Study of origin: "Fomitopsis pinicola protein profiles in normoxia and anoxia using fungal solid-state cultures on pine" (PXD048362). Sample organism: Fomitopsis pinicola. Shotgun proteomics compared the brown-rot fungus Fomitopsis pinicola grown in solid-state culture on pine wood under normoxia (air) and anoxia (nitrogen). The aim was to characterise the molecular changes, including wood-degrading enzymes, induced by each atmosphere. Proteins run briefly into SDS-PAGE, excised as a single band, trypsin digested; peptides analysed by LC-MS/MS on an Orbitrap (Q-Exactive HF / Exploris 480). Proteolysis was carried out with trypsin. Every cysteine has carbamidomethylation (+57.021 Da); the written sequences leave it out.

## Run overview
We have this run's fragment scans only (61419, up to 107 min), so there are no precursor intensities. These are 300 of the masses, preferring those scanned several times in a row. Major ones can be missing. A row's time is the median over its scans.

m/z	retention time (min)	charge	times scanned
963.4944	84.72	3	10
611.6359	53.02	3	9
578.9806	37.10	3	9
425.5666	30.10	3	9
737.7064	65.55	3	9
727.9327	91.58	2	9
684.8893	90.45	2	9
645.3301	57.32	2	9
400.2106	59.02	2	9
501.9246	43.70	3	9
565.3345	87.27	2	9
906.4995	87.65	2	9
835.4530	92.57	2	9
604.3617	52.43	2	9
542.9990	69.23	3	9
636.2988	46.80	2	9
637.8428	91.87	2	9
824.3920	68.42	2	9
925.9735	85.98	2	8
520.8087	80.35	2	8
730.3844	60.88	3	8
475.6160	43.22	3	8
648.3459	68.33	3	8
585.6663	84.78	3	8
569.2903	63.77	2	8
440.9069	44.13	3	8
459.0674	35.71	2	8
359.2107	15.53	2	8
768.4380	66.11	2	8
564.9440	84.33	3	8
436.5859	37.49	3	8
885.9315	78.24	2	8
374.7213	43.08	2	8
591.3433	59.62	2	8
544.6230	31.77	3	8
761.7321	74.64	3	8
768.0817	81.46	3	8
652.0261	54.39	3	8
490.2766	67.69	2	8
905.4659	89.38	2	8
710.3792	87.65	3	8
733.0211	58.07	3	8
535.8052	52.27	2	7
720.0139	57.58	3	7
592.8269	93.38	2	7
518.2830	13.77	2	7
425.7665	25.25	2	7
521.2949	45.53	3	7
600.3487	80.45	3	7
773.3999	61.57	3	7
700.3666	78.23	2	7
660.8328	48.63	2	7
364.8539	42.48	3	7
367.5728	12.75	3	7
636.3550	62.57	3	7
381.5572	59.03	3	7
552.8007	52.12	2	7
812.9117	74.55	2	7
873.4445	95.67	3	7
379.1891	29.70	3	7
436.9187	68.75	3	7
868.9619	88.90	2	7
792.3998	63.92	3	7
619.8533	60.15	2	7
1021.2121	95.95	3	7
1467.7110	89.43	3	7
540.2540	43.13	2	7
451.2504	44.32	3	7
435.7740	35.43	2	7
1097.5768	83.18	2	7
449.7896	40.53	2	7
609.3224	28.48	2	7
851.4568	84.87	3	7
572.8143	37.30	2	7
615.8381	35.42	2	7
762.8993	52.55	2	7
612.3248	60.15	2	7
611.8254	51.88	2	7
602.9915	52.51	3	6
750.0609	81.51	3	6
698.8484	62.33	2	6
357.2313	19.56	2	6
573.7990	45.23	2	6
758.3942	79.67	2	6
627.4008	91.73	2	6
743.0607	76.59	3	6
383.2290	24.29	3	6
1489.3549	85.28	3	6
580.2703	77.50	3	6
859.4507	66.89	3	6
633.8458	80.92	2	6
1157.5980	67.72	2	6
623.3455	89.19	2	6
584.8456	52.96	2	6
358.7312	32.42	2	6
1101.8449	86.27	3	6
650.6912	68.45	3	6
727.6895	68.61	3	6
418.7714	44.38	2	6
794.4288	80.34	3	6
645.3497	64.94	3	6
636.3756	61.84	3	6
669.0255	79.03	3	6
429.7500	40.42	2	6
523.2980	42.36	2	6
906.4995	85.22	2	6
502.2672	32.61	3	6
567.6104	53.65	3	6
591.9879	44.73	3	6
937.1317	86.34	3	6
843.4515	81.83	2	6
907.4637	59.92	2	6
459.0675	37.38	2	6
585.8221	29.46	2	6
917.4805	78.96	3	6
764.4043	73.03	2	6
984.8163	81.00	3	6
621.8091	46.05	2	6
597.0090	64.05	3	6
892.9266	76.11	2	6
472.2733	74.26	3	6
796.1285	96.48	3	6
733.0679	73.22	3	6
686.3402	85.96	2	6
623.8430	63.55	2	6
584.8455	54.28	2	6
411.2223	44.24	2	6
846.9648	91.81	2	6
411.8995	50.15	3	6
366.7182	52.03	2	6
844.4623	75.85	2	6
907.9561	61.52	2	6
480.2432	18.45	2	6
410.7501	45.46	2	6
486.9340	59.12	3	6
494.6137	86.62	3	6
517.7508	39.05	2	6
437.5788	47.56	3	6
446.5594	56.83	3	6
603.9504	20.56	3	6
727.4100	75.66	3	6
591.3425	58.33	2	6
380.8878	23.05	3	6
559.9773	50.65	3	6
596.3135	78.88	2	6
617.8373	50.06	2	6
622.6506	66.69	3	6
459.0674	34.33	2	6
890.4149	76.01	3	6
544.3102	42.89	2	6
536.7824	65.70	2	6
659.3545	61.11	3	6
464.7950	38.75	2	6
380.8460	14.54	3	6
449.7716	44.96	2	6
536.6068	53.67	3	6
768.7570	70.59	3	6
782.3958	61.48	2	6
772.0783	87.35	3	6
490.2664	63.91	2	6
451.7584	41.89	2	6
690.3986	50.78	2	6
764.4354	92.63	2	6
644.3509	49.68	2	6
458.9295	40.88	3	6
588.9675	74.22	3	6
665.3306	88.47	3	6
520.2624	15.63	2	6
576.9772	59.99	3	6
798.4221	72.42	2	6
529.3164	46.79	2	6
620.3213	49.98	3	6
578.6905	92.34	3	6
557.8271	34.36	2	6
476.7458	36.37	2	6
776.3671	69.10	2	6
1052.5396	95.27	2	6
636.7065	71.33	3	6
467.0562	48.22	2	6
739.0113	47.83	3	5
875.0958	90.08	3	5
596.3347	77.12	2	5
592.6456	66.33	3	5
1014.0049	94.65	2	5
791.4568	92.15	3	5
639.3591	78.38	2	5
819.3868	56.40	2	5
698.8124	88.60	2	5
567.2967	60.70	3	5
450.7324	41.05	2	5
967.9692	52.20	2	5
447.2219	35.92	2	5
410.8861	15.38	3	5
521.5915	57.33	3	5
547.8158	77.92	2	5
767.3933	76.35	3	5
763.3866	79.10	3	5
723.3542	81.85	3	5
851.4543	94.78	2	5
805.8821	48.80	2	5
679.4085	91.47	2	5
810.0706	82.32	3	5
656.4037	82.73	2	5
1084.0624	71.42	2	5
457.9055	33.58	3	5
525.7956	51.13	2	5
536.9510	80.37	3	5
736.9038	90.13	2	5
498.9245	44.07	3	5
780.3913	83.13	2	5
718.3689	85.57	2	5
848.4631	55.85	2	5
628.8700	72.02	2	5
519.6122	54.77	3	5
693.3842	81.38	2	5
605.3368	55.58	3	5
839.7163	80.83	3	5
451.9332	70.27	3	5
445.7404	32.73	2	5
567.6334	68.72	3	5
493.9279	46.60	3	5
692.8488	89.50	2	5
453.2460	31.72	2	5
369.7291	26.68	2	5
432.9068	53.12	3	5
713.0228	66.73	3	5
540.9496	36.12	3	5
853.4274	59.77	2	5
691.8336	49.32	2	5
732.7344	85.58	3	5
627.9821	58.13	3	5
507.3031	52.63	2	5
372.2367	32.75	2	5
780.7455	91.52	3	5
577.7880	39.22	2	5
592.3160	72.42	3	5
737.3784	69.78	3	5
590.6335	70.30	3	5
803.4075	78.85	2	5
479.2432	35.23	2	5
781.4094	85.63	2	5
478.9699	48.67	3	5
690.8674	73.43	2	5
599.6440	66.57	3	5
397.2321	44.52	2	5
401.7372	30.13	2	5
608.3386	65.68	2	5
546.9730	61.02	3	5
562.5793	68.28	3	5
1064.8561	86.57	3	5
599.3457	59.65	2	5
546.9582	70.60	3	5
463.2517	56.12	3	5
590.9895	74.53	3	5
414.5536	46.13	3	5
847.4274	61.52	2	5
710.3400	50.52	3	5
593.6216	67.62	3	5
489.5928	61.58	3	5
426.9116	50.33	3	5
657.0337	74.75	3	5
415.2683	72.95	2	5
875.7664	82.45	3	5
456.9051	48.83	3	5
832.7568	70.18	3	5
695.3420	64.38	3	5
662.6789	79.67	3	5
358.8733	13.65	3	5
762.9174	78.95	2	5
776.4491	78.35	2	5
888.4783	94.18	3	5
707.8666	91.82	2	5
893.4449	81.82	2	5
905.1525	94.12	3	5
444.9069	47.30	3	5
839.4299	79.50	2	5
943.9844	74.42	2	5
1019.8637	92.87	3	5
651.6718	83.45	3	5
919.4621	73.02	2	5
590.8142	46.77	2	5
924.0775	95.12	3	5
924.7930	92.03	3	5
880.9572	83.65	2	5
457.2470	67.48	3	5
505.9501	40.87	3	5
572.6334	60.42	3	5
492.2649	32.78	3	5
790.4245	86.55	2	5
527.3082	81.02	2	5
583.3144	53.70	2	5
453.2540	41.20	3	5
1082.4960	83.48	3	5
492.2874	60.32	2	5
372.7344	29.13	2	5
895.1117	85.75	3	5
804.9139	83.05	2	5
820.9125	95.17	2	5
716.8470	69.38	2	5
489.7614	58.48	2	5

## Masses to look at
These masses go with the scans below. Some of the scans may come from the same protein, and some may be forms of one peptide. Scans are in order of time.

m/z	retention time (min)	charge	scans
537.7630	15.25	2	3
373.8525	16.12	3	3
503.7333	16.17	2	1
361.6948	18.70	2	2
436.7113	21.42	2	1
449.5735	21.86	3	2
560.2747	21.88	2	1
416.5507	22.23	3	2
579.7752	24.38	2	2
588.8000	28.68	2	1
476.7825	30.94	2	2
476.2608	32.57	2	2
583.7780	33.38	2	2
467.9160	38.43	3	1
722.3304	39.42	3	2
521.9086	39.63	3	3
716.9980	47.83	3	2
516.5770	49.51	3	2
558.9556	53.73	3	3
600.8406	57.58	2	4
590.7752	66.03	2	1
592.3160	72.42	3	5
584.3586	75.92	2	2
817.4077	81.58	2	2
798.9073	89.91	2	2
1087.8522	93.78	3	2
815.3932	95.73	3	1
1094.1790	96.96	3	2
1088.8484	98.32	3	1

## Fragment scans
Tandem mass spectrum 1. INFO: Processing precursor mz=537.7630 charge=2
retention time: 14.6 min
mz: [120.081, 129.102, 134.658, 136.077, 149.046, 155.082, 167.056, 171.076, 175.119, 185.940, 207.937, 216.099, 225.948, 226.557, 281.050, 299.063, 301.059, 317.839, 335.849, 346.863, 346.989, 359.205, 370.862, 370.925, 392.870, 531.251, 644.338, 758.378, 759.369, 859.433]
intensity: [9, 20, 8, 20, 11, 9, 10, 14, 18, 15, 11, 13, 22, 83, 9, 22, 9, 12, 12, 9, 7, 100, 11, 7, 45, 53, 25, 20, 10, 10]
Assignments: 175.119: y(1) +R; 359.205: y(3) +PS; 531.251: y(5) +GD; 644.338: y(6) +L; 758.378: y(7) +N; 859.433: y(8) +T; 216.099: b(3) +AGS
Best match: AGSTNLGDPSR, 0.99
Protein: Beta-mannosidase B (FOMPIDRAFT_63148, S8F6W3, Fomitopsis schrenkii)

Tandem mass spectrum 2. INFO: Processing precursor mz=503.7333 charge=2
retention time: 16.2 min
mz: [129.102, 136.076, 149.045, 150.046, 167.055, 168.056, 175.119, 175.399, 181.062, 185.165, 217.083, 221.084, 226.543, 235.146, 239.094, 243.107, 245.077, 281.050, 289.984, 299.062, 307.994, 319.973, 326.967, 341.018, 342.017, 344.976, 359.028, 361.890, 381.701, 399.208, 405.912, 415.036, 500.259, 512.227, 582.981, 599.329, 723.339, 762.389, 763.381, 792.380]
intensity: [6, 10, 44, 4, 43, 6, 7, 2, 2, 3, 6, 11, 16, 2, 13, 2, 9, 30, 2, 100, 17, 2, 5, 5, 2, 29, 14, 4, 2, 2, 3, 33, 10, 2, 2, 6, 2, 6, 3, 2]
Assignments: 175.119: y(1) +R; 399.208: y(3) +HS; 500.259: y(4) +T; 599.329: y(5) +V; 762.389: y(6) +Y; 381.701: y(6)(2+); 245.077: b(2) +DE; 217.083: a(2); 136.076: imm(Y)
Best match: DEYVTHSR, 0.85
Protein: S-(hydroxymethyl)glutathione dehydrogenase (FOMPIDRAFT_1022702, S8EE42, Fomitopsis schrenkii)

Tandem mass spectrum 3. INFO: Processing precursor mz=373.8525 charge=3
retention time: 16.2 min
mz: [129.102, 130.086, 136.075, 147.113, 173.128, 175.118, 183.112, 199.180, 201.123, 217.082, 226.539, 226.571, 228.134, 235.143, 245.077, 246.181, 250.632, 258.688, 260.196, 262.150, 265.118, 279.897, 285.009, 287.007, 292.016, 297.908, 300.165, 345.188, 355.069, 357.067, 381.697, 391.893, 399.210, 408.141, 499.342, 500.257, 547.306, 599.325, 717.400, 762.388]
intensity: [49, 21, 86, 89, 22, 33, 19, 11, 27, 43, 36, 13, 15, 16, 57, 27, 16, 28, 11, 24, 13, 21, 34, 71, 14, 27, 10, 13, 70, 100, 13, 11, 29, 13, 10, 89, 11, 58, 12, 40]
Compared with scan 2, the neutral mass is about 113.08 Da heavier. Shared peaks include that scan's y(1), y(3), y(4), y(5), y(6) and y(6)(2+).
Assignments: 175.118: y(1) +R; 262.150: y(2) +S; 399.210: y(3) +H; 500.257: y(4) +T; 250.632: y(4)(2+); 599.325: y(5) +V; 300.165: y(5)(2+); 762.388: y(6) +Y; 381.697: y(6)(2+); 201.123: a(2); 408.141: internal DEY; 136.075: imm(Y)
Best match: IDEYVTHSR, 0.99
Protein: S-(hydroxymethyl)glutathione dehydrogenase (FOMPIDRAFT_1022702, S8EE42, Fomitopsis schrenkii)

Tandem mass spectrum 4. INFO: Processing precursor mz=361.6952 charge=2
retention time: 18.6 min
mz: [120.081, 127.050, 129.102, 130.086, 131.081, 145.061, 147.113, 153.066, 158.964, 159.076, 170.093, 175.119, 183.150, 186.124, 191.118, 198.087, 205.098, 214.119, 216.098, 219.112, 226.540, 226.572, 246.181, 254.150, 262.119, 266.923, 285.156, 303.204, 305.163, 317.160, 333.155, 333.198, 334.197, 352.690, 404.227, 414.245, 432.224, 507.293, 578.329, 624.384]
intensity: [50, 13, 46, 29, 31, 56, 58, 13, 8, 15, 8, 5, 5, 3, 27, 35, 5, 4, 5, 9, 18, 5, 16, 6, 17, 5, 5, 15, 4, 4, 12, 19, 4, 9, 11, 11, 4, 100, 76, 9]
Assignments: 147.113: y(1) +K; 246.181: y(2) +V; 303.204: y(3) +G; 507.293: y(5) +FG; 254.150: y(5)(2+); 578.329: y(6) +A; 145.061: b(2) +GS; 216.098: b(3) +A; 129.102: y(1)-H2O; 130.086: y(1)-NH3; 127.050: b(2)-H2O; 198.087: b(3)-H2O; 352.690: precursor-H2O(2+); 131.081: internal SA-CO; 159.076: internal SA; 191.118: internal AF-CO; 205.098: internal FG; 214.119: internal GGV; 219.112: internal AF; 262.119: internal FGG; 333.155: internal AFGG; 120.081: imm(F)
Best match: GSAFGGVK, 0.95
Protein: S-(hydroxymethyl)glutathione dehydrogenase (FOMPIDRAFT_1022702, S8EE42, Fomitopsis schrenkii)

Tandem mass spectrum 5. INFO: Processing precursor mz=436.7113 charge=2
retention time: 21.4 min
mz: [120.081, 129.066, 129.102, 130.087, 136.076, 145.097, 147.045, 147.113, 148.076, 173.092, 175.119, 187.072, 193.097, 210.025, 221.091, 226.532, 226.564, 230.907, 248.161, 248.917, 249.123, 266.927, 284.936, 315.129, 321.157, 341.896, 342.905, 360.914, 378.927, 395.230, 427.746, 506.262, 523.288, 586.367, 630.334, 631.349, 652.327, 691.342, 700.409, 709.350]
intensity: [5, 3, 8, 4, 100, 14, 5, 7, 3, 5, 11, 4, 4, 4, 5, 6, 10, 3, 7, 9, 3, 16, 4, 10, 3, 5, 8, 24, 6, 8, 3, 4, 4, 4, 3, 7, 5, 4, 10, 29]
Assignments: 147.113: y(1) +K; 248.161: y(2) +T; 395.230: y(3) +F; 523.288: y(4) +Q; 652.327: y(5) +E; 709.350: y(6) +G; 221.091: b(2) +YG; 129.102: y(1)-H2O; 130.087: y(1)-NH3; 506.262: y(4)-NH3; 691.342: y(6)-H2O; 193.097: a(2); 187.072: internal GE; 249.123: internal FT; 315.129: internal GEQ; 120.081: imm(F); 136.076: imm(Y)
Best match: YGEQFTK, 0.99
Protein: Eukaryotic translation initiation factor 3 subunit L (FOMPIDRAFT_1112341, S8G3G7, Fomitopsis schrenkii)

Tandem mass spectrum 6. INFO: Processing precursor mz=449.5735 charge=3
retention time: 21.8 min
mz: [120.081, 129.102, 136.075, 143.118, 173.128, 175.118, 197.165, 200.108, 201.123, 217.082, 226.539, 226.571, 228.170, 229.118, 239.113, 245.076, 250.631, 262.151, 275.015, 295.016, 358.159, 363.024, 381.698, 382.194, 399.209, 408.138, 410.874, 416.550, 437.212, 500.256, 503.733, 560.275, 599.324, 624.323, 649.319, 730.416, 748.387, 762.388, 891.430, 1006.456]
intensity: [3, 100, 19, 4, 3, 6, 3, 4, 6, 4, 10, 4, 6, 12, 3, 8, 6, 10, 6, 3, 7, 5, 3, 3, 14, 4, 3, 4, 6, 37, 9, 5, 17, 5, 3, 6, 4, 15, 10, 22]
Against scan 3, this peptide measures about 227.16 Da heavier. The peaks in common include scan 3's y(1), y(2), y(3), y(4), y(4)(2+), y(5), y(6) and y(6)(2+).
Assignments: 175.118: y(1) +R; 262.151: y(2) +S; 399.209: y(3) +H; 200.108: y(3)(2+); 500.256: y(4) +T; 250.631: y(4)(2+); 599.324: y(5) +V; 762.388: y(6) +Y; 381.698: y(6)(2+); 891.430: y(7) +E; 1006.456: y(8) +D; 503.733: y(8)(2+); 560.275: y(9)(2+) +I; 624.323: y(10)(2+) +K; 416.550: y(10)(3+); 228.170: b(2) +VK; 748.387: b(6); 437.212: y(7)-H2O(2+); 173.128: internal VT-CO; 201.123: internal VT; 217.082: internal DE-CO; 229.118: internal ID; 239.113: internal TH; 245.076: internal DE; 358.159: internal IDE; 408.138: internal DEY; 136.075: imm(Y)
Best match: VKIDEYVTHSR, 0.99
Protein: S-(hydroxymethyl)glutathione dehydrogenase (FOMPIDRAFT_1022702, S8EE42, Fomitopsis schrenkii)

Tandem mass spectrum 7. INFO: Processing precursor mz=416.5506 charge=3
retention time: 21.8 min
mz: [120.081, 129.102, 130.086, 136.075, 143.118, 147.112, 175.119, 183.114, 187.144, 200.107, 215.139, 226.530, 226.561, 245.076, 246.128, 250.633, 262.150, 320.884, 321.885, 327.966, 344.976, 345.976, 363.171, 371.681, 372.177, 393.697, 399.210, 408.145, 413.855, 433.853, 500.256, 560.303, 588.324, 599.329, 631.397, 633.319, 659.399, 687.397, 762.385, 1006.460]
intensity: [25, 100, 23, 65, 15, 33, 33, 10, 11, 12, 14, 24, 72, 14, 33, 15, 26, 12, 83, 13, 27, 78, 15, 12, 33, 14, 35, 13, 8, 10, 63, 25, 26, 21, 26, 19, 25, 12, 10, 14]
Compared with scan 6, this peptide measures about 99.07 Da lighter. The peaks in common include that scan's y(2), y(3), y(3)(2+), y(4), y(4)(2+), y(5), y(6) and y(8).
Assignments: 175.119: y(1) +R; 262.150: y(2) +S; 399.210: y(3) +H; 200.107: y(3)(2+); 500.256: y(4) +T; 250.633: y(4)(2+); 599.329: y(5) +V; 762.385: y(6) +Y; 1006.460: y(8) +DE; 136.075: imm(Y)
Best match: KIDEYVTHSR, 0.99
Protein: S-(hydroxymethyl)glutathione dehydrogenase (FOMPIDRAFT_1022702, S8EE42, Fomitopsis schrenkii)

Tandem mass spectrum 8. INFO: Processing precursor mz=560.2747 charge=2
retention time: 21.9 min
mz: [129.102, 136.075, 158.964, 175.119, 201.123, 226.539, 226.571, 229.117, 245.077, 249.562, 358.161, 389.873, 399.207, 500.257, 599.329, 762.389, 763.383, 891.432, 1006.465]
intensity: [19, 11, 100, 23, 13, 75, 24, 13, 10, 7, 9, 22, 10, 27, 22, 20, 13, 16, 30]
The same neutral mass as scan 3, at another charge, but 6 min later. The peaks in common include that scan's y(1), y(3), y(4), y(5) and y(6).
Assignments: 175.119: y(1) +R; 399.207: y(3) +HS; 500.257: y(4) +T; 599.329: y(5) +V; 762.389: y(6) +Y; 891.432: y(7) +E; 1006.465: y(8) +D; 229.117: b(2) +ID; 358.161: b(3) +E; 201.123: a(2); 245.077: internal DE; 136.075: imm(Y)
Best match: IDEYVTHSR, 0.99
Protein: S-(hydroxymethyl)glutathione dehydrogenase (FOMPIDRAFT_1022702, S8EE42, Fomitopsis schrenkii)

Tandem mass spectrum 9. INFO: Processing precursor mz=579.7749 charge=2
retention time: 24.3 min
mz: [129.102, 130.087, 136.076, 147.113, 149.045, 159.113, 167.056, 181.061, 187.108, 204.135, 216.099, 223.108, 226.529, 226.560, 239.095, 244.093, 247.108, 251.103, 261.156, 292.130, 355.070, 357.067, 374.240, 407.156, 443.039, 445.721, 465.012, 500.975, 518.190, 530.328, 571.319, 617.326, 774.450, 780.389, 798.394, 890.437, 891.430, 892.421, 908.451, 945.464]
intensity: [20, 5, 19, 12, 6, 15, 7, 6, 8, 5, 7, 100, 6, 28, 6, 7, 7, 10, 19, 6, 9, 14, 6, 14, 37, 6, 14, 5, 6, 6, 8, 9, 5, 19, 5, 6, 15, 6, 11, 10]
Assignments: 147.113: y(1) +K; 261.156: y(2) +N; 374.240: y(3) +I; 617.326: y(5) +DQ; 780.389: y(6) +Y; 908.451: y(7) +Q; 251.103: b(2) +SY; 129.102: y(1)-H2O; 130.087: y(1)-NH3; 890.437: y(7)-H2O; 445.721: y(7)-H2O(2+); 223.108: a(2); 216.099: internal DQ-CO; 244.093: internal DQ; 292.130: internal YQ; 407.156: internal QYD; 136.076: imm(Y)
Best match: SYQYDQINK, 0.99
Protein: Eukaryotic translation initiation factor 3 subunit L (FOMPIDRAFT_1112341, S8G3G7, Fomitopsis schrenkii)

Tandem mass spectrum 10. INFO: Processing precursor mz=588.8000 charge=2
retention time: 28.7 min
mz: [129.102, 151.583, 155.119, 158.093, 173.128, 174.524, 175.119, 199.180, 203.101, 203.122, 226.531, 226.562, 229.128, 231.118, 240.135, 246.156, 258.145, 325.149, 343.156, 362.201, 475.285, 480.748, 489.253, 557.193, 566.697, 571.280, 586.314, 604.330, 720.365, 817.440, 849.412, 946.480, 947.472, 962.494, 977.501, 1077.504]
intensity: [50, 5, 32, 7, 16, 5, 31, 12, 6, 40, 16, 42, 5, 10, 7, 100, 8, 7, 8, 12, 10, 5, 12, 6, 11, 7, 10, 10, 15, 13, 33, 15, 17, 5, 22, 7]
Assignments: 362.201: y(3) +SQK; 475.285: y(4) +L; 604.330: y(5) +E; 817.440: y(7) +NV; 946.480: y(8) +E; 1077.504: y(9) +M; 231.118: b(2) +VM; 129.102: y(1)-H2O; 258.145: y(2)-NH3; 586.314: y(5)-H2O; 203.122: a(2)
Best match: VMENVELSQK, 0.99
Protein: Eukaryotic translation initiation factor 3 subunit L (FOMPIDRAFT_1112341, S8G3G7, Fomitopsis schrenkii)

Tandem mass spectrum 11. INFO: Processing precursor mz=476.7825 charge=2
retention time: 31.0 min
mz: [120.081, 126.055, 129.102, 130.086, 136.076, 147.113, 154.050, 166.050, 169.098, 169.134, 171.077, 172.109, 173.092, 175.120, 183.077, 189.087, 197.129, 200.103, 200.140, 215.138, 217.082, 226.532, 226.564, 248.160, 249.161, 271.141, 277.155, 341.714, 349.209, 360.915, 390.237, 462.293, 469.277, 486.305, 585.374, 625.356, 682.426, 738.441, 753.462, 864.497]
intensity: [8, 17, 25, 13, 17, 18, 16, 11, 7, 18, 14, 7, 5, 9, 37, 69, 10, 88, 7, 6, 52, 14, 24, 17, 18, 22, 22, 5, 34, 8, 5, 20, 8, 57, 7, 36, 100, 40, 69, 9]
Assignments: 175.120: y(1) +R; 486.305: y(4) +PTL; 585.374: y(5) +V; 682.426: y(6) +P; 341.714: y(6)(2+); 753.462: y(7) +A; 200.103: b(2) +AQ; 271.141: b(3) +A; 469.277: y(4)-NH3; 864.497: y(8)-NH3; 183.077: b(2)-NH3; 172.109: a(2); 169.098: internal AP; 169.134: internal PV-CO; 197.129: internal PV; 215.138: internal TL
Best match: AQAPVPTLR, 0.99
Protein: Eukaryotic translation initiation factor 3 subunit L (FOMPIDRAFT_1112341, S8G3G7, Fomitopsis schrenkii)
Probable second peptide in the scan: SELYITTK, charge 2, m/z 477.76; its peaks: 147.113: y(1); 217.082: b(2); 248.160: y(2); 349.209: y(3); 462.293: y(4); 625.356: y(5); 738.441: y(6)

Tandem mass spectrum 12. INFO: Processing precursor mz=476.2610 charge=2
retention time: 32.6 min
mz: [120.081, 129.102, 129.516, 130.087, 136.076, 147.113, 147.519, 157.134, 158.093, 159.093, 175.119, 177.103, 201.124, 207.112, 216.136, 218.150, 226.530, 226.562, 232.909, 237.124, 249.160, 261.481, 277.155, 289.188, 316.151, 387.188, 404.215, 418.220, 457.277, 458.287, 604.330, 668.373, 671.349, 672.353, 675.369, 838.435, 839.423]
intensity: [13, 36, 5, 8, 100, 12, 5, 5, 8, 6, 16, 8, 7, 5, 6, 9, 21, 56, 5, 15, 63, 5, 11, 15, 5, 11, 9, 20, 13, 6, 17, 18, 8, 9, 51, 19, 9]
Assignments: 147.113: y(1) +K; 218.150: y(2) +A; 289.188: y(3) +A; 404.215: y(4) +D; 604.330: y(6) +SL; 675.369: y(7) +A; 838.435: y(8) +Y; 277.155: b(2) +LY; 129.102: y(1)-H2O; 130.087: y(1)-NH3; 201.124: y(2)-NH3; 387.188: y(4)-NH3; 249.160: a(2); 316.151: internal SLD; 136.076: imm(Y)
Best match: LYASLDAAK, 0.99
Protein: Eukaryotic translation initiation factor 3 subunit L (FOMPIDRAFT_1112341, S8G3G7, Fomitopsis schrenkii)

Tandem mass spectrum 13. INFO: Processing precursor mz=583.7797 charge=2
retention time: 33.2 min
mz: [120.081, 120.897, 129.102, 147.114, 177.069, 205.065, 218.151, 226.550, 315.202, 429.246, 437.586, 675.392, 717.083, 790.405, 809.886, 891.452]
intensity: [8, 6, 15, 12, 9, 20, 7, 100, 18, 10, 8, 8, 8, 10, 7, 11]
Assignments: 147.114: y(1) +K; 218.151: y(2) +A; 315.202: y(3) +P; 429.246: y(4) +N; 675.392: y(6) +FV; 790.405: y(7) +D; 891.452: y(8) +T; 205.065: b(2) +M[Oxidation]G; 129.102: y(1)-H2O; 177.069: a(2); 120.081: imm(F)
Best match: M[Oxidation]GATDFVNPAK, 0.99
Protein: S-(hydroxymethyl)glutathione dehydrogenase (FOMPIDRAFT_1022702, S8EE42, Fomitopsis schrenkii)

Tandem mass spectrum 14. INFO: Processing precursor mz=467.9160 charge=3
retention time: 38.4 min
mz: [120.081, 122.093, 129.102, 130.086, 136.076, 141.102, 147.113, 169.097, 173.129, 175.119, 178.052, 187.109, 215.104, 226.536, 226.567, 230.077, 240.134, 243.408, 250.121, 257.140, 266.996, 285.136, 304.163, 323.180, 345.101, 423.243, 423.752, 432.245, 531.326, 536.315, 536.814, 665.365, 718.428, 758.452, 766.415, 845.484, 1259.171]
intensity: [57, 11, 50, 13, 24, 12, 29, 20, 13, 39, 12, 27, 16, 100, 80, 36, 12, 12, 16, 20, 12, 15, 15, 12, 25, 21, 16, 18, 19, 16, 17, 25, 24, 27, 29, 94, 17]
Assignments: 175.119: y(1) +R; 304.163: y(2) +E; 531.326: y(4) +VK; 758.452: y(6) +NI; 845.484: y(7) +S; 423.243: y(7)(2+); 536.814: y(9)(2+) +NI; 215.104: b(2) +VD; 187.109: a(2)
Best match: VDDNISNIVKER, 0.99
Protein: Eukaryotic translation initiation factor 3 subunit L (FOMPIDRAFT_1112341, S8G3G7, Fomitopsis schrenkii)

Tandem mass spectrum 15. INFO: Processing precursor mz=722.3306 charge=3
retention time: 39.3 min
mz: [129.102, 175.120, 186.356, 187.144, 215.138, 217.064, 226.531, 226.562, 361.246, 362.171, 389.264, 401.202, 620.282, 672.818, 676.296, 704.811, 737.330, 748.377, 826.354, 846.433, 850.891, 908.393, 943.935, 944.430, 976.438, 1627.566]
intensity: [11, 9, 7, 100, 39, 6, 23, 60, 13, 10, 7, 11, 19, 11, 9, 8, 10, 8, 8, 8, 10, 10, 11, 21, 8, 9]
Assignments: 175.120: y(1) +R; 620.282: y(5); 748.377: y(6) +K; 676.296: y(11)(2+); 704.811: y(12)(2+) +G; 826.354: y(14)(2+) +NE; 215.138: b(2) +TL; 401.202: b(4) +AD; 944.430: b(9)-NH3; 187.144: a(2)
Best match: TLADINEGFGDM[Oxidation]HKGDCIR, 0.90
Protein: S-(hydroxymethyl)glutathione dehydrogenase (FOMPIDRAFT_1022702, S8EE42, Fomitopsis schrenkii)

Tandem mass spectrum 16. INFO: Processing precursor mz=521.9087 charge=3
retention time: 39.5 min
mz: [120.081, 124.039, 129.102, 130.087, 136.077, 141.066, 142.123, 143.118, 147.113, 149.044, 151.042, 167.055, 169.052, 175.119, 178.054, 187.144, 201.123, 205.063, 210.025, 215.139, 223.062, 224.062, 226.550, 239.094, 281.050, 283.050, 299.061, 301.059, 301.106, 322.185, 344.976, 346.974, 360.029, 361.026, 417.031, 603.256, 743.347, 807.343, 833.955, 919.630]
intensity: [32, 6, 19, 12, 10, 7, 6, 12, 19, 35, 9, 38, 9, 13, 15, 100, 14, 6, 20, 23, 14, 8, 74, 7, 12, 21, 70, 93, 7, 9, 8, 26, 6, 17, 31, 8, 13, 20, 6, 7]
Assignments: 147.113: y(1) +K; 603.256: y(5); 807.343: y(7) +GF; 215.139: b(2) +TL; 129.102: y(1)-H2O; 130.087: y(1)-NH3; 743.347: y(7)-CH4SO; 187.144: a(2); 120.081: imm(F)
Best match: TLADINEGFGDM[Oxidation]HK, 0.90
Protein: S-(hydroxymethyl)glutathione dehydrogenase (FOMPIDRAFT_1022702, S8EE42, Fomitopsis schrenkii)

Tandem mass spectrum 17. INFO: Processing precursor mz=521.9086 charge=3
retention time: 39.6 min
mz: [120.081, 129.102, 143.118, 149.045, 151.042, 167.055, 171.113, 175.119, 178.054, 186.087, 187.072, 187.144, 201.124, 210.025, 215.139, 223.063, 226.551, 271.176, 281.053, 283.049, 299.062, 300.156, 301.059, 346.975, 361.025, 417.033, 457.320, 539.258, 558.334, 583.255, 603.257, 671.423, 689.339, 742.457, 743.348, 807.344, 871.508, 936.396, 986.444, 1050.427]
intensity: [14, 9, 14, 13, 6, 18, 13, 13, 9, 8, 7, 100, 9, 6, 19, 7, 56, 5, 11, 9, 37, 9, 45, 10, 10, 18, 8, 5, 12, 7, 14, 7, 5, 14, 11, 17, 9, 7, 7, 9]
Same precursor as scan 16 and at about the same time. Recurring here: that scan's b(2), y(5) and y(7).
Assignments: 603.257: y(5); 807.344: y(7) +GF; 936.396: y(8) +E; 1050.427: y(9) +N; 215.139: b(2) +TL; 129.102: y(1)-H2O; 539.258: y(5)-CH4SO; 743.348: y(7)-CH4SO; 187.144: a(2); 120.081: imm(F)
Best match: TLADINEGFGDM[Oxidation]HK, 0.90
Protein: S-(hydroxymethyl)glutathione dehydrogenase (FOMPIDRAFT_1022702, S8EE42, Fomitopsis schrenkii)
Probable second peptide in the scan: VAEAIANVVR, charge 2, m/z 521.31; its peaks: 171.113: b(2); 175.119: y(1); 300.156: b(3); 558.334: y(5); 671.423: y(6); 742.457: y(7)

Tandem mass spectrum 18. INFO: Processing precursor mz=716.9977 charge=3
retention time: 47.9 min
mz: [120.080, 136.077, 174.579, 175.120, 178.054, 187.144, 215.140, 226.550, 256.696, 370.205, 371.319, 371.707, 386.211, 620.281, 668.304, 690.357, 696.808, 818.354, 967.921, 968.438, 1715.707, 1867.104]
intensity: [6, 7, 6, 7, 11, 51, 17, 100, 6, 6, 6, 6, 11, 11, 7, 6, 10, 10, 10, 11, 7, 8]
Compared with scan 15, the neutral mass is about 16.00 Da lighter. Recurring here: scan 15's b(2), y(1) and y(5). Shifted by that mass, divided by the ion's charge: scan 15's y(11)(2+) to 668.304, y(12)(2+) to 696.808, y(14)(2+) to 818.354.
Assignments: 175.120: y(1) +R; 620.281: y(5); 668.304: y(11)(2+); 696.808: y(12)(2+) +G; 818.354: y(14)(2+) +NE; 967.921: y(17)(2+) +ADI; 215.140: b(2) +TL; 187.144: a(2); 120.080: imm(F)
Best match: TLADINEGFGDMHKGDCIR, 0.90
Protein: S-(hydroxymethyl)glutathione dehydrogenase (FOMPIDRAFT_1022702, S8EE42, Fomitopsis schrenkii)

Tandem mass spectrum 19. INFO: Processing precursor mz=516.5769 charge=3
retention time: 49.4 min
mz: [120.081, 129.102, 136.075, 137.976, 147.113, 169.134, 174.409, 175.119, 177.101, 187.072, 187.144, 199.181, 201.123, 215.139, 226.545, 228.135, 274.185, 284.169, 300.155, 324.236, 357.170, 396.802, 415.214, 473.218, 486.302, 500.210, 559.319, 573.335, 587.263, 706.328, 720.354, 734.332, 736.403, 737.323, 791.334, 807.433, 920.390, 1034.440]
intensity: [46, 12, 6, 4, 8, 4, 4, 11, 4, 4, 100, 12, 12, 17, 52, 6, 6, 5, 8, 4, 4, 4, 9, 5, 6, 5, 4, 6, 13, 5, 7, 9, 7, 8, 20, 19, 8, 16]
Relative to scan 17, the neutral mass is about 16.00 Da lighter. The peaks in common include that scan's b(2). Moved by the same mass: scan 17's y(5) to 587.263, y(8) to 920.390, y(9) to 1034.440.
Assignments: 147.113: y(1) +K; 284.169: y(2) +H; 415.214: y(3) +M; 587.263: y(5) +GD; 734.332: y(6) +F; 920.390: y(8) +EG; 1034.440: y(9) +N; 215.139: b(2) +TL; 129.102: y(1)-H2O; 187.144: a(2); 187.072: internal AD; 228.135: internal IN; 300.155: internal LAD; 120.081: imm(F)
Best match: TLADINEGFGDMHK, 0.99
Protein: S-(hydroxymethyl)glutathione dehydrogenase (FOMPIDRAFT_1022702, S8EE42, Fomitopsis schrenkii)
Probable second peptide in the scan: LLAYSPTLR, charge 2, m/z 517.31; its peaks: 175.119: y(1); 486.302: y(4); 573.335: y(5); 736.403: y(6); 807.433: y(7)

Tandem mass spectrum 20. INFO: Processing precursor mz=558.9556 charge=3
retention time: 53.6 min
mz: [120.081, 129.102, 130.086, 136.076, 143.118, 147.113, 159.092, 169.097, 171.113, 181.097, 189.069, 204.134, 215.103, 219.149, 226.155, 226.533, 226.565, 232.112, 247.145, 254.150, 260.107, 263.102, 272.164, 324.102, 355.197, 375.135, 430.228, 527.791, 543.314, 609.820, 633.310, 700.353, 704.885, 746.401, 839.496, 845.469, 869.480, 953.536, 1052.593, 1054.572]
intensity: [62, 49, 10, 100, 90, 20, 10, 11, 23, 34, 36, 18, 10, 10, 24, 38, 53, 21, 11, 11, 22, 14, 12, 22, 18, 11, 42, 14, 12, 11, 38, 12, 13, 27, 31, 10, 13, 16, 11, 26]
Assignments: 147.113: y(1) +K; 204.134: y(2) +G; 430.228: y(4) +PE; 543.314: y(5) +L; 272.164: y(5)(2+); 839.496: y(8) +PAK; 953.536: y(9) +N; 1052.593: y(10) +V; 189.069: b(2) +MG; 260.107: b(3) +A; 129.102: y(1)-H2O; 130.086: y(1)-NH3; 232.112: a(3); 120.081: imm(F)
Best match: MGATDFVNPAKLPEGK, 0.99
Protein: S-(hydroxymethyl)glutathione dehydrogenase (FOMPIDRAFT_1022702, S8EE42, Fomitopsis schrenkii)

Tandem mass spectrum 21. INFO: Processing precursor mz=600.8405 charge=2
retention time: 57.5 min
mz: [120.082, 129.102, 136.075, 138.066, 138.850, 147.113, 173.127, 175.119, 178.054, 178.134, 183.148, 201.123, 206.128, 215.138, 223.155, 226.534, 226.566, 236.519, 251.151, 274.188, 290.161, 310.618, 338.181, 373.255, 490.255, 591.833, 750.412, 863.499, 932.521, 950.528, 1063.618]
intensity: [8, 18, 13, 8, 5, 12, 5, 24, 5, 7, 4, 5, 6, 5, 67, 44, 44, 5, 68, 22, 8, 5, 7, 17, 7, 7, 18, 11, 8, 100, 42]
Assignments: 175.119: y(1) +R; 274.188: y(2) +V; 490.255: y(4) +SE; 750.412: y(6) +FL; 863.499: y(7) +L; 950.528: y(8) +S; 1063.618: y(9) +L; 251.151: b(2) +HL; 338.181: b(3) +S; 932.521: y(8)-H2O; 223.155: a(2); 591.833: precursor-H2O(2+); 173.127: internal LS-CO; 201.123: internal LS; 120.082: imm(F)
Best match: HLSLFLSEVR, 0.99
Protein: Eukaryotic translation initiation factor 3 subunit L (FOMPIDRAFT_1112341, S8G3G7, Fomitopsis schrenkii)

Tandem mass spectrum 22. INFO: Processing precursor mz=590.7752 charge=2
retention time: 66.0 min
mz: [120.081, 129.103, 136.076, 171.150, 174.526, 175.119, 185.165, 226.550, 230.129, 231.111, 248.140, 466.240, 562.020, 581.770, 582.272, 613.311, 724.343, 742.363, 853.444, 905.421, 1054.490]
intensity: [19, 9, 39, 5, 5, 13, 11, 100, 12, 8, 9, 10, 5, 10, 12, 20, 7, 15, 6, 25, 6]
Assignments: 175.119: y(1) +R; 466.240: y(4) +GSF; 613.311: y(5) +F; 742.363: y(6) +E; 905.421: y(7) +Y; 724.343: y(6)-H2O; 248.140: a(2); 581.770: precursor-H2O(2+); 582.272: precursor-NH3(2+); 120.081: imm(F); 136.076: imm(Y)
Best match: QFYEFGSFR, 0.99
Protein: Beta-mannosidase B (FOMPIDRAFT_63148, S8F6W3, Fomitopsis schrenkii)

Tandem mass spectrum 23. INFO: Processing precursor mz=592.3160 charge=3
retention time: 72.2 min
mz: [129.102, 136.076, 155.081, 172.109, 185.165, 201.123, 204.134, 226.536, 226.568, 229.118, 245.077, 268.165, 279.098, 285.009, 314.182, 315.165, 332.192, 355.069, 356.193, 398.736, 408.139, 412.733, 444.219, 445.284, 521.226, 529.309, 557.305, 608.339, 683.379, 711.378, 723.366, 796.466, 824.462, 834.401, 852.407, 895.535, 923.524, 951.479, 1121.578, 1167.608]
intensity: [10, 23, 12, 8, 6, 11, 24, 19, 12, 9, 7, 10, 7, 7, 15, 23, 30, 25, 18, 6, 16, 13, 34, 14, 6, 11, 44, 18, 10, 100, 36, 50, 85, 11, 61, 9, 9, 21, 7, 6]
Assignments: 204.134: y(2) +GK; 332.192: y(3) +Q; 608.339: y(5) +YL; 723.366: y(6) +D; 852.407: y(7) +E; 951.479: y(8) +V; 1121.578: y(10) +GL; 444.219: b(4); 557.305: b(5) +I; 711.378: b(7) +PG; 356.193: b(7)(2+); 824.462: b(8) +L; 412.733: b(8)(2+); 923.524: b(9) +V; 1167.608: b(11) +ED; 129.102: y(1)-H2O; 314.182: y(3)-H2O; 315.165: y(3)-NH3; 834.401: y(7)-H2O; 529.309: a(5); 683.379: a(7); 796.466: a(8); 895.535: a(9); 155.081: internal PG; 201.123: internal VE-CO; 229.118: internal VE; 245.077: internal ED; 268.165: internal IPG; 279.098: internal DY; 408.139: internal EDY; 521.226: internal EDYL; 136.076: imm(Y)
Best match: GRTEIPGLVEDYLQGK, 0.99
Protein: S-(hydroxymethyl)glutathione dehydrogenase (FOMPIDRAFT_1022702, S8EE42, Fomitopsis schrenkii)

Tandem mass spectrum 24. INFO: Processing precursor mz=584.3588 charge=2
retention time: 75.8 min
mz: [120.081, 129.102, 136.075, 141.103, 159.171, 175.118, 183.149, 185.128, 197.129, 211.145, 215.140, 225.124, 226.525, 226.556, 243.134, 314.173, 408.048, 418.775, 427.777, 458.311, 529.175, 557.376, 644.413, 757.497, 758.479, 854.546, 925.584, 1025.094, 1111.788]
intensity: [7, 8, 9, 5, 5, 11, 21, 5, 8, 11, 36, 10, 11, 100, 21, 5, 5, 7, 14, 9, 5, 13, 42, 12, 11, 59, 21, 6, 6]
Assignments: 175.118: y(1) +R; 458.311: y(4) +GIL; 557.376: y(5) +V; 644.413: y(6) +S; 757.497: y(7) +L; 854.546: y(8) +P; 427.777: y(8)(2+); 925.584: y(9) +A; 243.134: b(2) +EL; 314.173: b(3) +A; 418.775: y(8)-H2O(2+); 225.124: b(2)-H2O; 215.140: a(2); 183.149: internal PL-CO; 185.128: internal LA; 211.145: internal PL
Best match: ELAPLSVGILR, 0.99
Protein: Beta-mannosidase B (FOMPIDRAFT_63148, S8F6W3, Fomitopsis schrenkii)

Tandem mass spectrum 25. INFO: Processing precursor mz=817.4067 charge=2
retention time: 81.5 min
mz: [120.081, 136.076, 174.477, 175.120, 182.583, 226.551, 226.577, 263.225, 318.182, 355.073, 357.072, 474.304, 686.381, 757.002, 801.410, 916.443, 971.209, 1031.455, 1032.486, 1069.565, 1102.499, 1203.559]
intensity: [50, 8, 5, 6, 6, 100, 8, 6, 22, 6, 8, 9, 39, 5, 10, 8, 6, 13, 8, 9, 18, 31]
Assignments: 175.120: y(1) +R; 474.304: y(4) +SLV; 686.381: y(6) +PD; 801.410: y(7) +D; 916.443: y(8) +D; 1031.455: y(9) +D; 1102.499: y(10) +A; 1203.559: y(11) +T; 318.182: b(3) +GLF; 120.081: imm(F)
Best match: GLFLTADDDPDSLVR, 0.99
Protein: Beta-mannosidase B (FOMPIDRAFT_63148, S8F6W3, Fomitopsis schrenkii)

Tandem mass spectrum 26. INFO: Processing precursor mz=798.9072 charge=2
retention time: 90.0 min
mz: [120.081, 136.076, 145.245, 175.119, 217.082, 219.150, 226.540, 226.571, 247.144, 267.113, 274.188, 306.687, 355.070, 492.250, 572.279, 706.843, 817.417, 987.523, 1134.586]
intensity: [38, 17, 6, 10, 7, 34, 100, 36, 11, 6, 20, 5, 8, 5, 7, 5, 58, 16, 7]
Assignments: 175.119: y(1) +R; 274.188: y(2) +V; 817.417: y(7); 987.523: y(9) +GI; 1134.586: y(10) +F; 247.144: b(2) +FV; 219.150: a(2); 217.082: internal SE; 120.081: imm(F)
Best match: FVSEFGIPSFPDVR, 0.90
Protein: Beta-mannosidase B (FOMPIDRAFT_63148, S8F6W3, Fomitopsis schrenkii)

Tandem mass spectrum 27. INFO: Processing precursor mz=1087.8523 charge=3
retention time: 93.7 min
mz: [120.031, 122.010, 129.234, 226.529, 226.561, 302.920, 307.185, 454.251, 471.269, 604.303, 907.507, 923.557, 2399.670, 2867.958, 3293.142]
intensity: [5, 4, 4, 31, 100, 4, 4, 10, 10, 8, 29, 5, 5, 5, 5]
Assignments: 471.269: y(4); 907.507: y(8); 454.251: y(8)(2+); 604.303: b(6)
Best match: FISANAPPYEEGDQLALYMEDPPIEPAQR, 0.60
Protein: Eukaryotic translation initiation factor 3 subunit L (FOMPIDRAFT_1112341, S8G3G7, Fomitopsis schrenkii), if the peptide is right

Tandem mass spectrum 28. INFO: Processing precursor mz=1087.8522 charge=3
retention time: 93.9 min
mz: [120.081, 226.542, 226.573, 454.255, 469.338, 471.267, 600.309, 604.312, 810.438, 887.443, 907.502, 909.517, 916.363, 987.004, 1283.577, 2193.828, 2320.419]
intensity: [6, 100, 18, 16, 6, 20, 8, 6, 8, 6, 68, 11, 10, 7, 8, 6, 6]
Assignments: 471.267: y(4); 600.309: y(5) +E; 810.438: y(7) +PI; 907.502: y(8) +P; 454.255: y(8)(2+); 604.312: b(6); 120.081: imm(F)
Best match: FISANAPPYEEGDQLALYMEDPPIEPAQR, 0.60
Protein: Eukaryotic translation initiation factor 3 subunit L (FOMPIDRAFT_1112341, S8G3G7, Fomitopsis schrenkii), if the peptide is right

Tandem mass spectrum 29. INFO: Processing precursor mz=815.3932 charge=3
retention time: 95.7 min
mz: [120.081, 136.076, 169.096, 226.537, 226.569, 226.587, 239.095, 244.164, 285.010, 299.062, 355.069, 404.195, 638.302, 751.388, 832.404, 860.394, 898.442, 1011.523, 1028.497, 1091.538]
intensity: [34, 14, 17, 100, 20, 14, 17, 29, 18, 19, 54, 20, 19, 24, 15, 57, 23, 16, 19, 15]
Assignments: 244.164: y(2) +PK; 404.195: y(3) +C; 638.302: y(5) +YA; 751.388: y(6) +L; 898.442: y(7) +F; 1011.523: y(8) +L; 860.394: b(8); 1028.497: b(10) +PA; 169.096: internal PA; 120.081: imm(F); 136.076: imm(Y)
Best match: MSRGEEGLPAFEELFLYACPK, 0.90
Protein: Eukaryotic translation initiation factor 3 subunit L (FOMPIDRAFT_1112341, S8G3G7, Fomitopsis schrenkii)

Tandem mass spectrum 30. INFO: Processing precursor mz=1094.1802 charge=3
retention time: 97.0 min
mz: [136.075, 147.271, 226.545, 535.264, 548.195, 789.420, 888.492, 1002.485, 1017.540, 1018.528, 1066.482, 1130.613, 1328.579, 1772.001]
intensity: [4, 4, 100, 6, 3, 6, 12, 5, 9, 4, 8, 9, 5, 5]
Assignments: 535.264: y(4); 1066.482: y(9); 1328.579: y(11) +FD; 789.420: b(6); 888.492: b(7) +V; 1017.540: b(8) +E; 1130.613: b(9) +I; 136.075: imm(Y)
Best match: RIQDYLVEITDGGLDYTFDCTGNVNVM[Oxidation]R, 0.90
Protein: S-(hydroxymethyl)glutathione dehydrogenase (FOMPIDRAFT_1022702, S8EE42, Fomitopsis schrenkii)

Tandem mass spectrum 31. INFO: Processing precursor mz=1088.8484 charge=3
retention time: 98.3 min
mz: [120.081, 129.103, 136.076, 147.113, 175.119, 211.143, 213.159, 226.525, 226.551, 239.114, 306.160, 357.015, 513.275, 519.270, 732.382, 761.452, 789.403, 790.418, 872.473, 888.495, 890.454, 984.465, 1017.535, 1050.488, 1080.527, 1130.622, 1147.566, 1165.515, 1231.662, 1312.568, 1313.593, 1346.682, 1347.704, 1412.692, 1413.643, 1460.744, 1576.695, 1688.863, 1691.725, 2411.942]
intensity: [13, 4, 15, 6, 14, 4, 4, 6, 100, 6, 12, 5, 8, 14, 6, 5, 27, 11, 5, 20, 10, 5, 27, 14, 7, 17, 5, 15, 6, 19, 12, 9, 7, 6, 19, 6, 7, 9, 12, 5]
Compared with scan 30, the neutral mass is about 16.00 Da lighter. The peaks in common include that scan's b(7), b(8) and b(9). Moved by the same mass: scan 30's y(4) to 519.270, y(9) to 1050.488, y(11) to 1312.568.
Assignments: 175.119: y(1) +R; 306.160: y(2) +M; 519.270: y(4) +NV; 732.382: y(6) +NV; 789.403: y(7) +G; 890.454: y(8) +T; 1050.488: y(9) +C; 1165.515: y(10) +D; 1312.568: y(11) +F; 1413.643: y(12) +T; 1576.695: y(13) +Y; 1691.725: y(14) +D; 513.275: b(4); 888.495: b(7) +YLV; 1017.535: b(8) +E; 1130.622: b(9) +I; 1231.662: b(10) +T; 1346.682: b(11) +D; 1460.744: b(13) +GG; 1688.863: b(15) +LD; 213.159: internal LV; 120.081: imm(F); 136.076: imm(Y)
Best match: RIQDYLVEITDGGLDYTFDCTGNVNVMR, 0.99
Protein: S-(hydroxymethyl)glutathione dehydrogenase (FOMPIDRAFT_1022702, S8EE42, Fomitopsis schrenkii)

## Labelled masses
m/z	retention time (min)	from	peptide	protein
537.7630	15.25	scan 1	AGSTNLGDPSR	Beta-mannosidase B (S8F6W3)
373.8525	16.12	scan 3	IDEYVTHSR	S-(hydroxymethyl)glutathione dehydrogenase (S8EE42)
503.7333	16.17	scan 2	DEYVTHSR	S-(hydroxymethyl)glutathione dehydrogenase (S8EE42)
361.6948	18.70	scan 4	GSAFGGVK	S-(hydroxymethyl)glutathione dehydrogenase (S8EE42)
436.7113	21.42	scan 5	YGEQFTK	Eukaryotic translation initiation factor 3 subunit L (S8G3G7)
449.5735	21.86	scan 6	VKIDEYVTHSR	S-(hydroxymethyl)glutathione dehydrogenase (S8EE42)
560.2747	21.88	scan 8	IDEYVTHSR	S-(hydroxymethyl)glutathione dehydrogenase (S8EE42)
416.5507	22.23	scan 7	KIDEYVTHSR	S-(hydroxymethyl)glutathione dehydrogenase (S8EE42)
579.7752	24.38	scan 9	SYQYDQINK	Eukaryotic translation initiation factor 3 subunit L (S8G3G7)
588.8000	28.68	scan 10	VMENVELSQK	Eukaryotic translation initiation factor 3 subunit L (S8G3G7)
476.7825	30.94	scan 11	AQAPVPTLR	Eukaryotic translation initiation factor 3 subunit L (S8G3G7)
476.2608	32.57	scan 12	LYASLDAAK	Eukaryotic translation initiation factor 3 subunit L (S8G3G7)
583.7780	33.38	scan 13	M[Oxidation]GATDFVNPAK	S-(hydroxymethyl)glutathione dehydrogenase (S8EE42)
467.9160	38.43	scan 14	VDDNISNIVKER	Eukaryotic translation initiation factor 3 subunit L (S8G3G7)
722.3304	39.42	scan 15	TLADINEGFGDM[Oxidation]HKGDCIR	S-(hydroxymethyl)glutathione dehydrogenase (S8EE42)
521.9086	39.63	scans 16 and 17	TLADINEGFGDM[Oxidation]HK	S-(hydroxymethyl)glutathione dehydrogenase (S8EE42)
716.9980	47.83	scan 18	TLADINEGFGDMHKGDCIR	S-(hydroxymethyl)glutathione dehydrogenase (S8EE42)
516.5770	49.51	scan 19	TLADINEGFGDMHK	S-(hydroxymethyl)glutathione dehydrogenase (S8EE42)
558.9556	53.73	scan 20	MGATDFVNPAKLPEGK	S-(hydroxymethyl)glutathione dehydrogenase (S8EE42)
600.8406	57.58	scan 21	HLSLFLSEVR	Eukaryotic translation initiation factor 3 subunit L (S8G3G7)
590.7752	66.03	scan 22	QFYEFGSFR	Beta-mannosidase B (S8F6W3)
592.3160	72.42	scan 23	GRTEIPGLVEDYLQGK	S-(hydroxymethyl)glutathione dehydrogenase (S8EE42)
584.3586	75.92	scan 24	ELAPLSVGILR	Beta-mannosidase B (S8F6W3)
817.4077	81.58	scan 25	GLFLTADDDPDSLVR	Beta-mannosidase B (S8F6W3)
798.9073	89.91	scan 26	FVSEFGIPSFPDVR	Beta-mannosidase B (S8F6W3)
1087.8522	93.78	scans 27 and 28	FISANAPPYEEGDQLALYMEDPPIEPAQR (uncertain)	Eukaryotic translation initiation factor 3 subunit L (S8G3G7), if the peptide is right
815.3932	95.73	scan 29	MSRGEEGLPAFEELFLYACPK	Eukaryotic translation initiation factor 3 subunit L (S8G3G7)
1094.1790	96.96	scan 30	RIQDYLVEITDGGLDYTFDCTGNVNVM[Oxidation]R	S-(hydroxymethyl)glutathione dehydrogenase (S8EE42)
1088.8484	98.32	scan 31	RIQDYLVEITDGGLDYTFDCTGNVNVMR	S-(hydroxymethyl)glutathione dehydrogenase (S8EE42)

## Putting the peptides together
- Scans 1, 22, 24, 25 and 26: 5 peptides of Beta-mannosidase B (FOMPIDRAFT_63148, S8F6W3, Fomitopsis schrenkii). These scans cover residues 165-175, 541-554, 661-671, 684-692 and 824-838 of its 881 residues.
- Scans 2, 3, 4, 6, 7, 8, 13, 15, 16, 17, 18, 19, 20, 23, 30 and 31: 11 peptides of S-(hydroxymethyl)glutathione dehydrogenase (FOMPIDRAFT_1022702, S8EE42, Fomitopsis schrenkii). These scans cover residues 236-279 and 319-372 of its 378 residues.
- Scans 5, 9, 10, 11, 12, 14, 21 and 29: 8 peptides of Eukaryotic translation initiation factor 3 subunit L (FOMPIDRAFT_1112341, S8G3G7, Fomitopsis schrenkii). These scans cover residues 288-297, 348-356, 376-415, 445-463 and 468-476 of its 603 residues. Scans 27 and 28 may belong here too.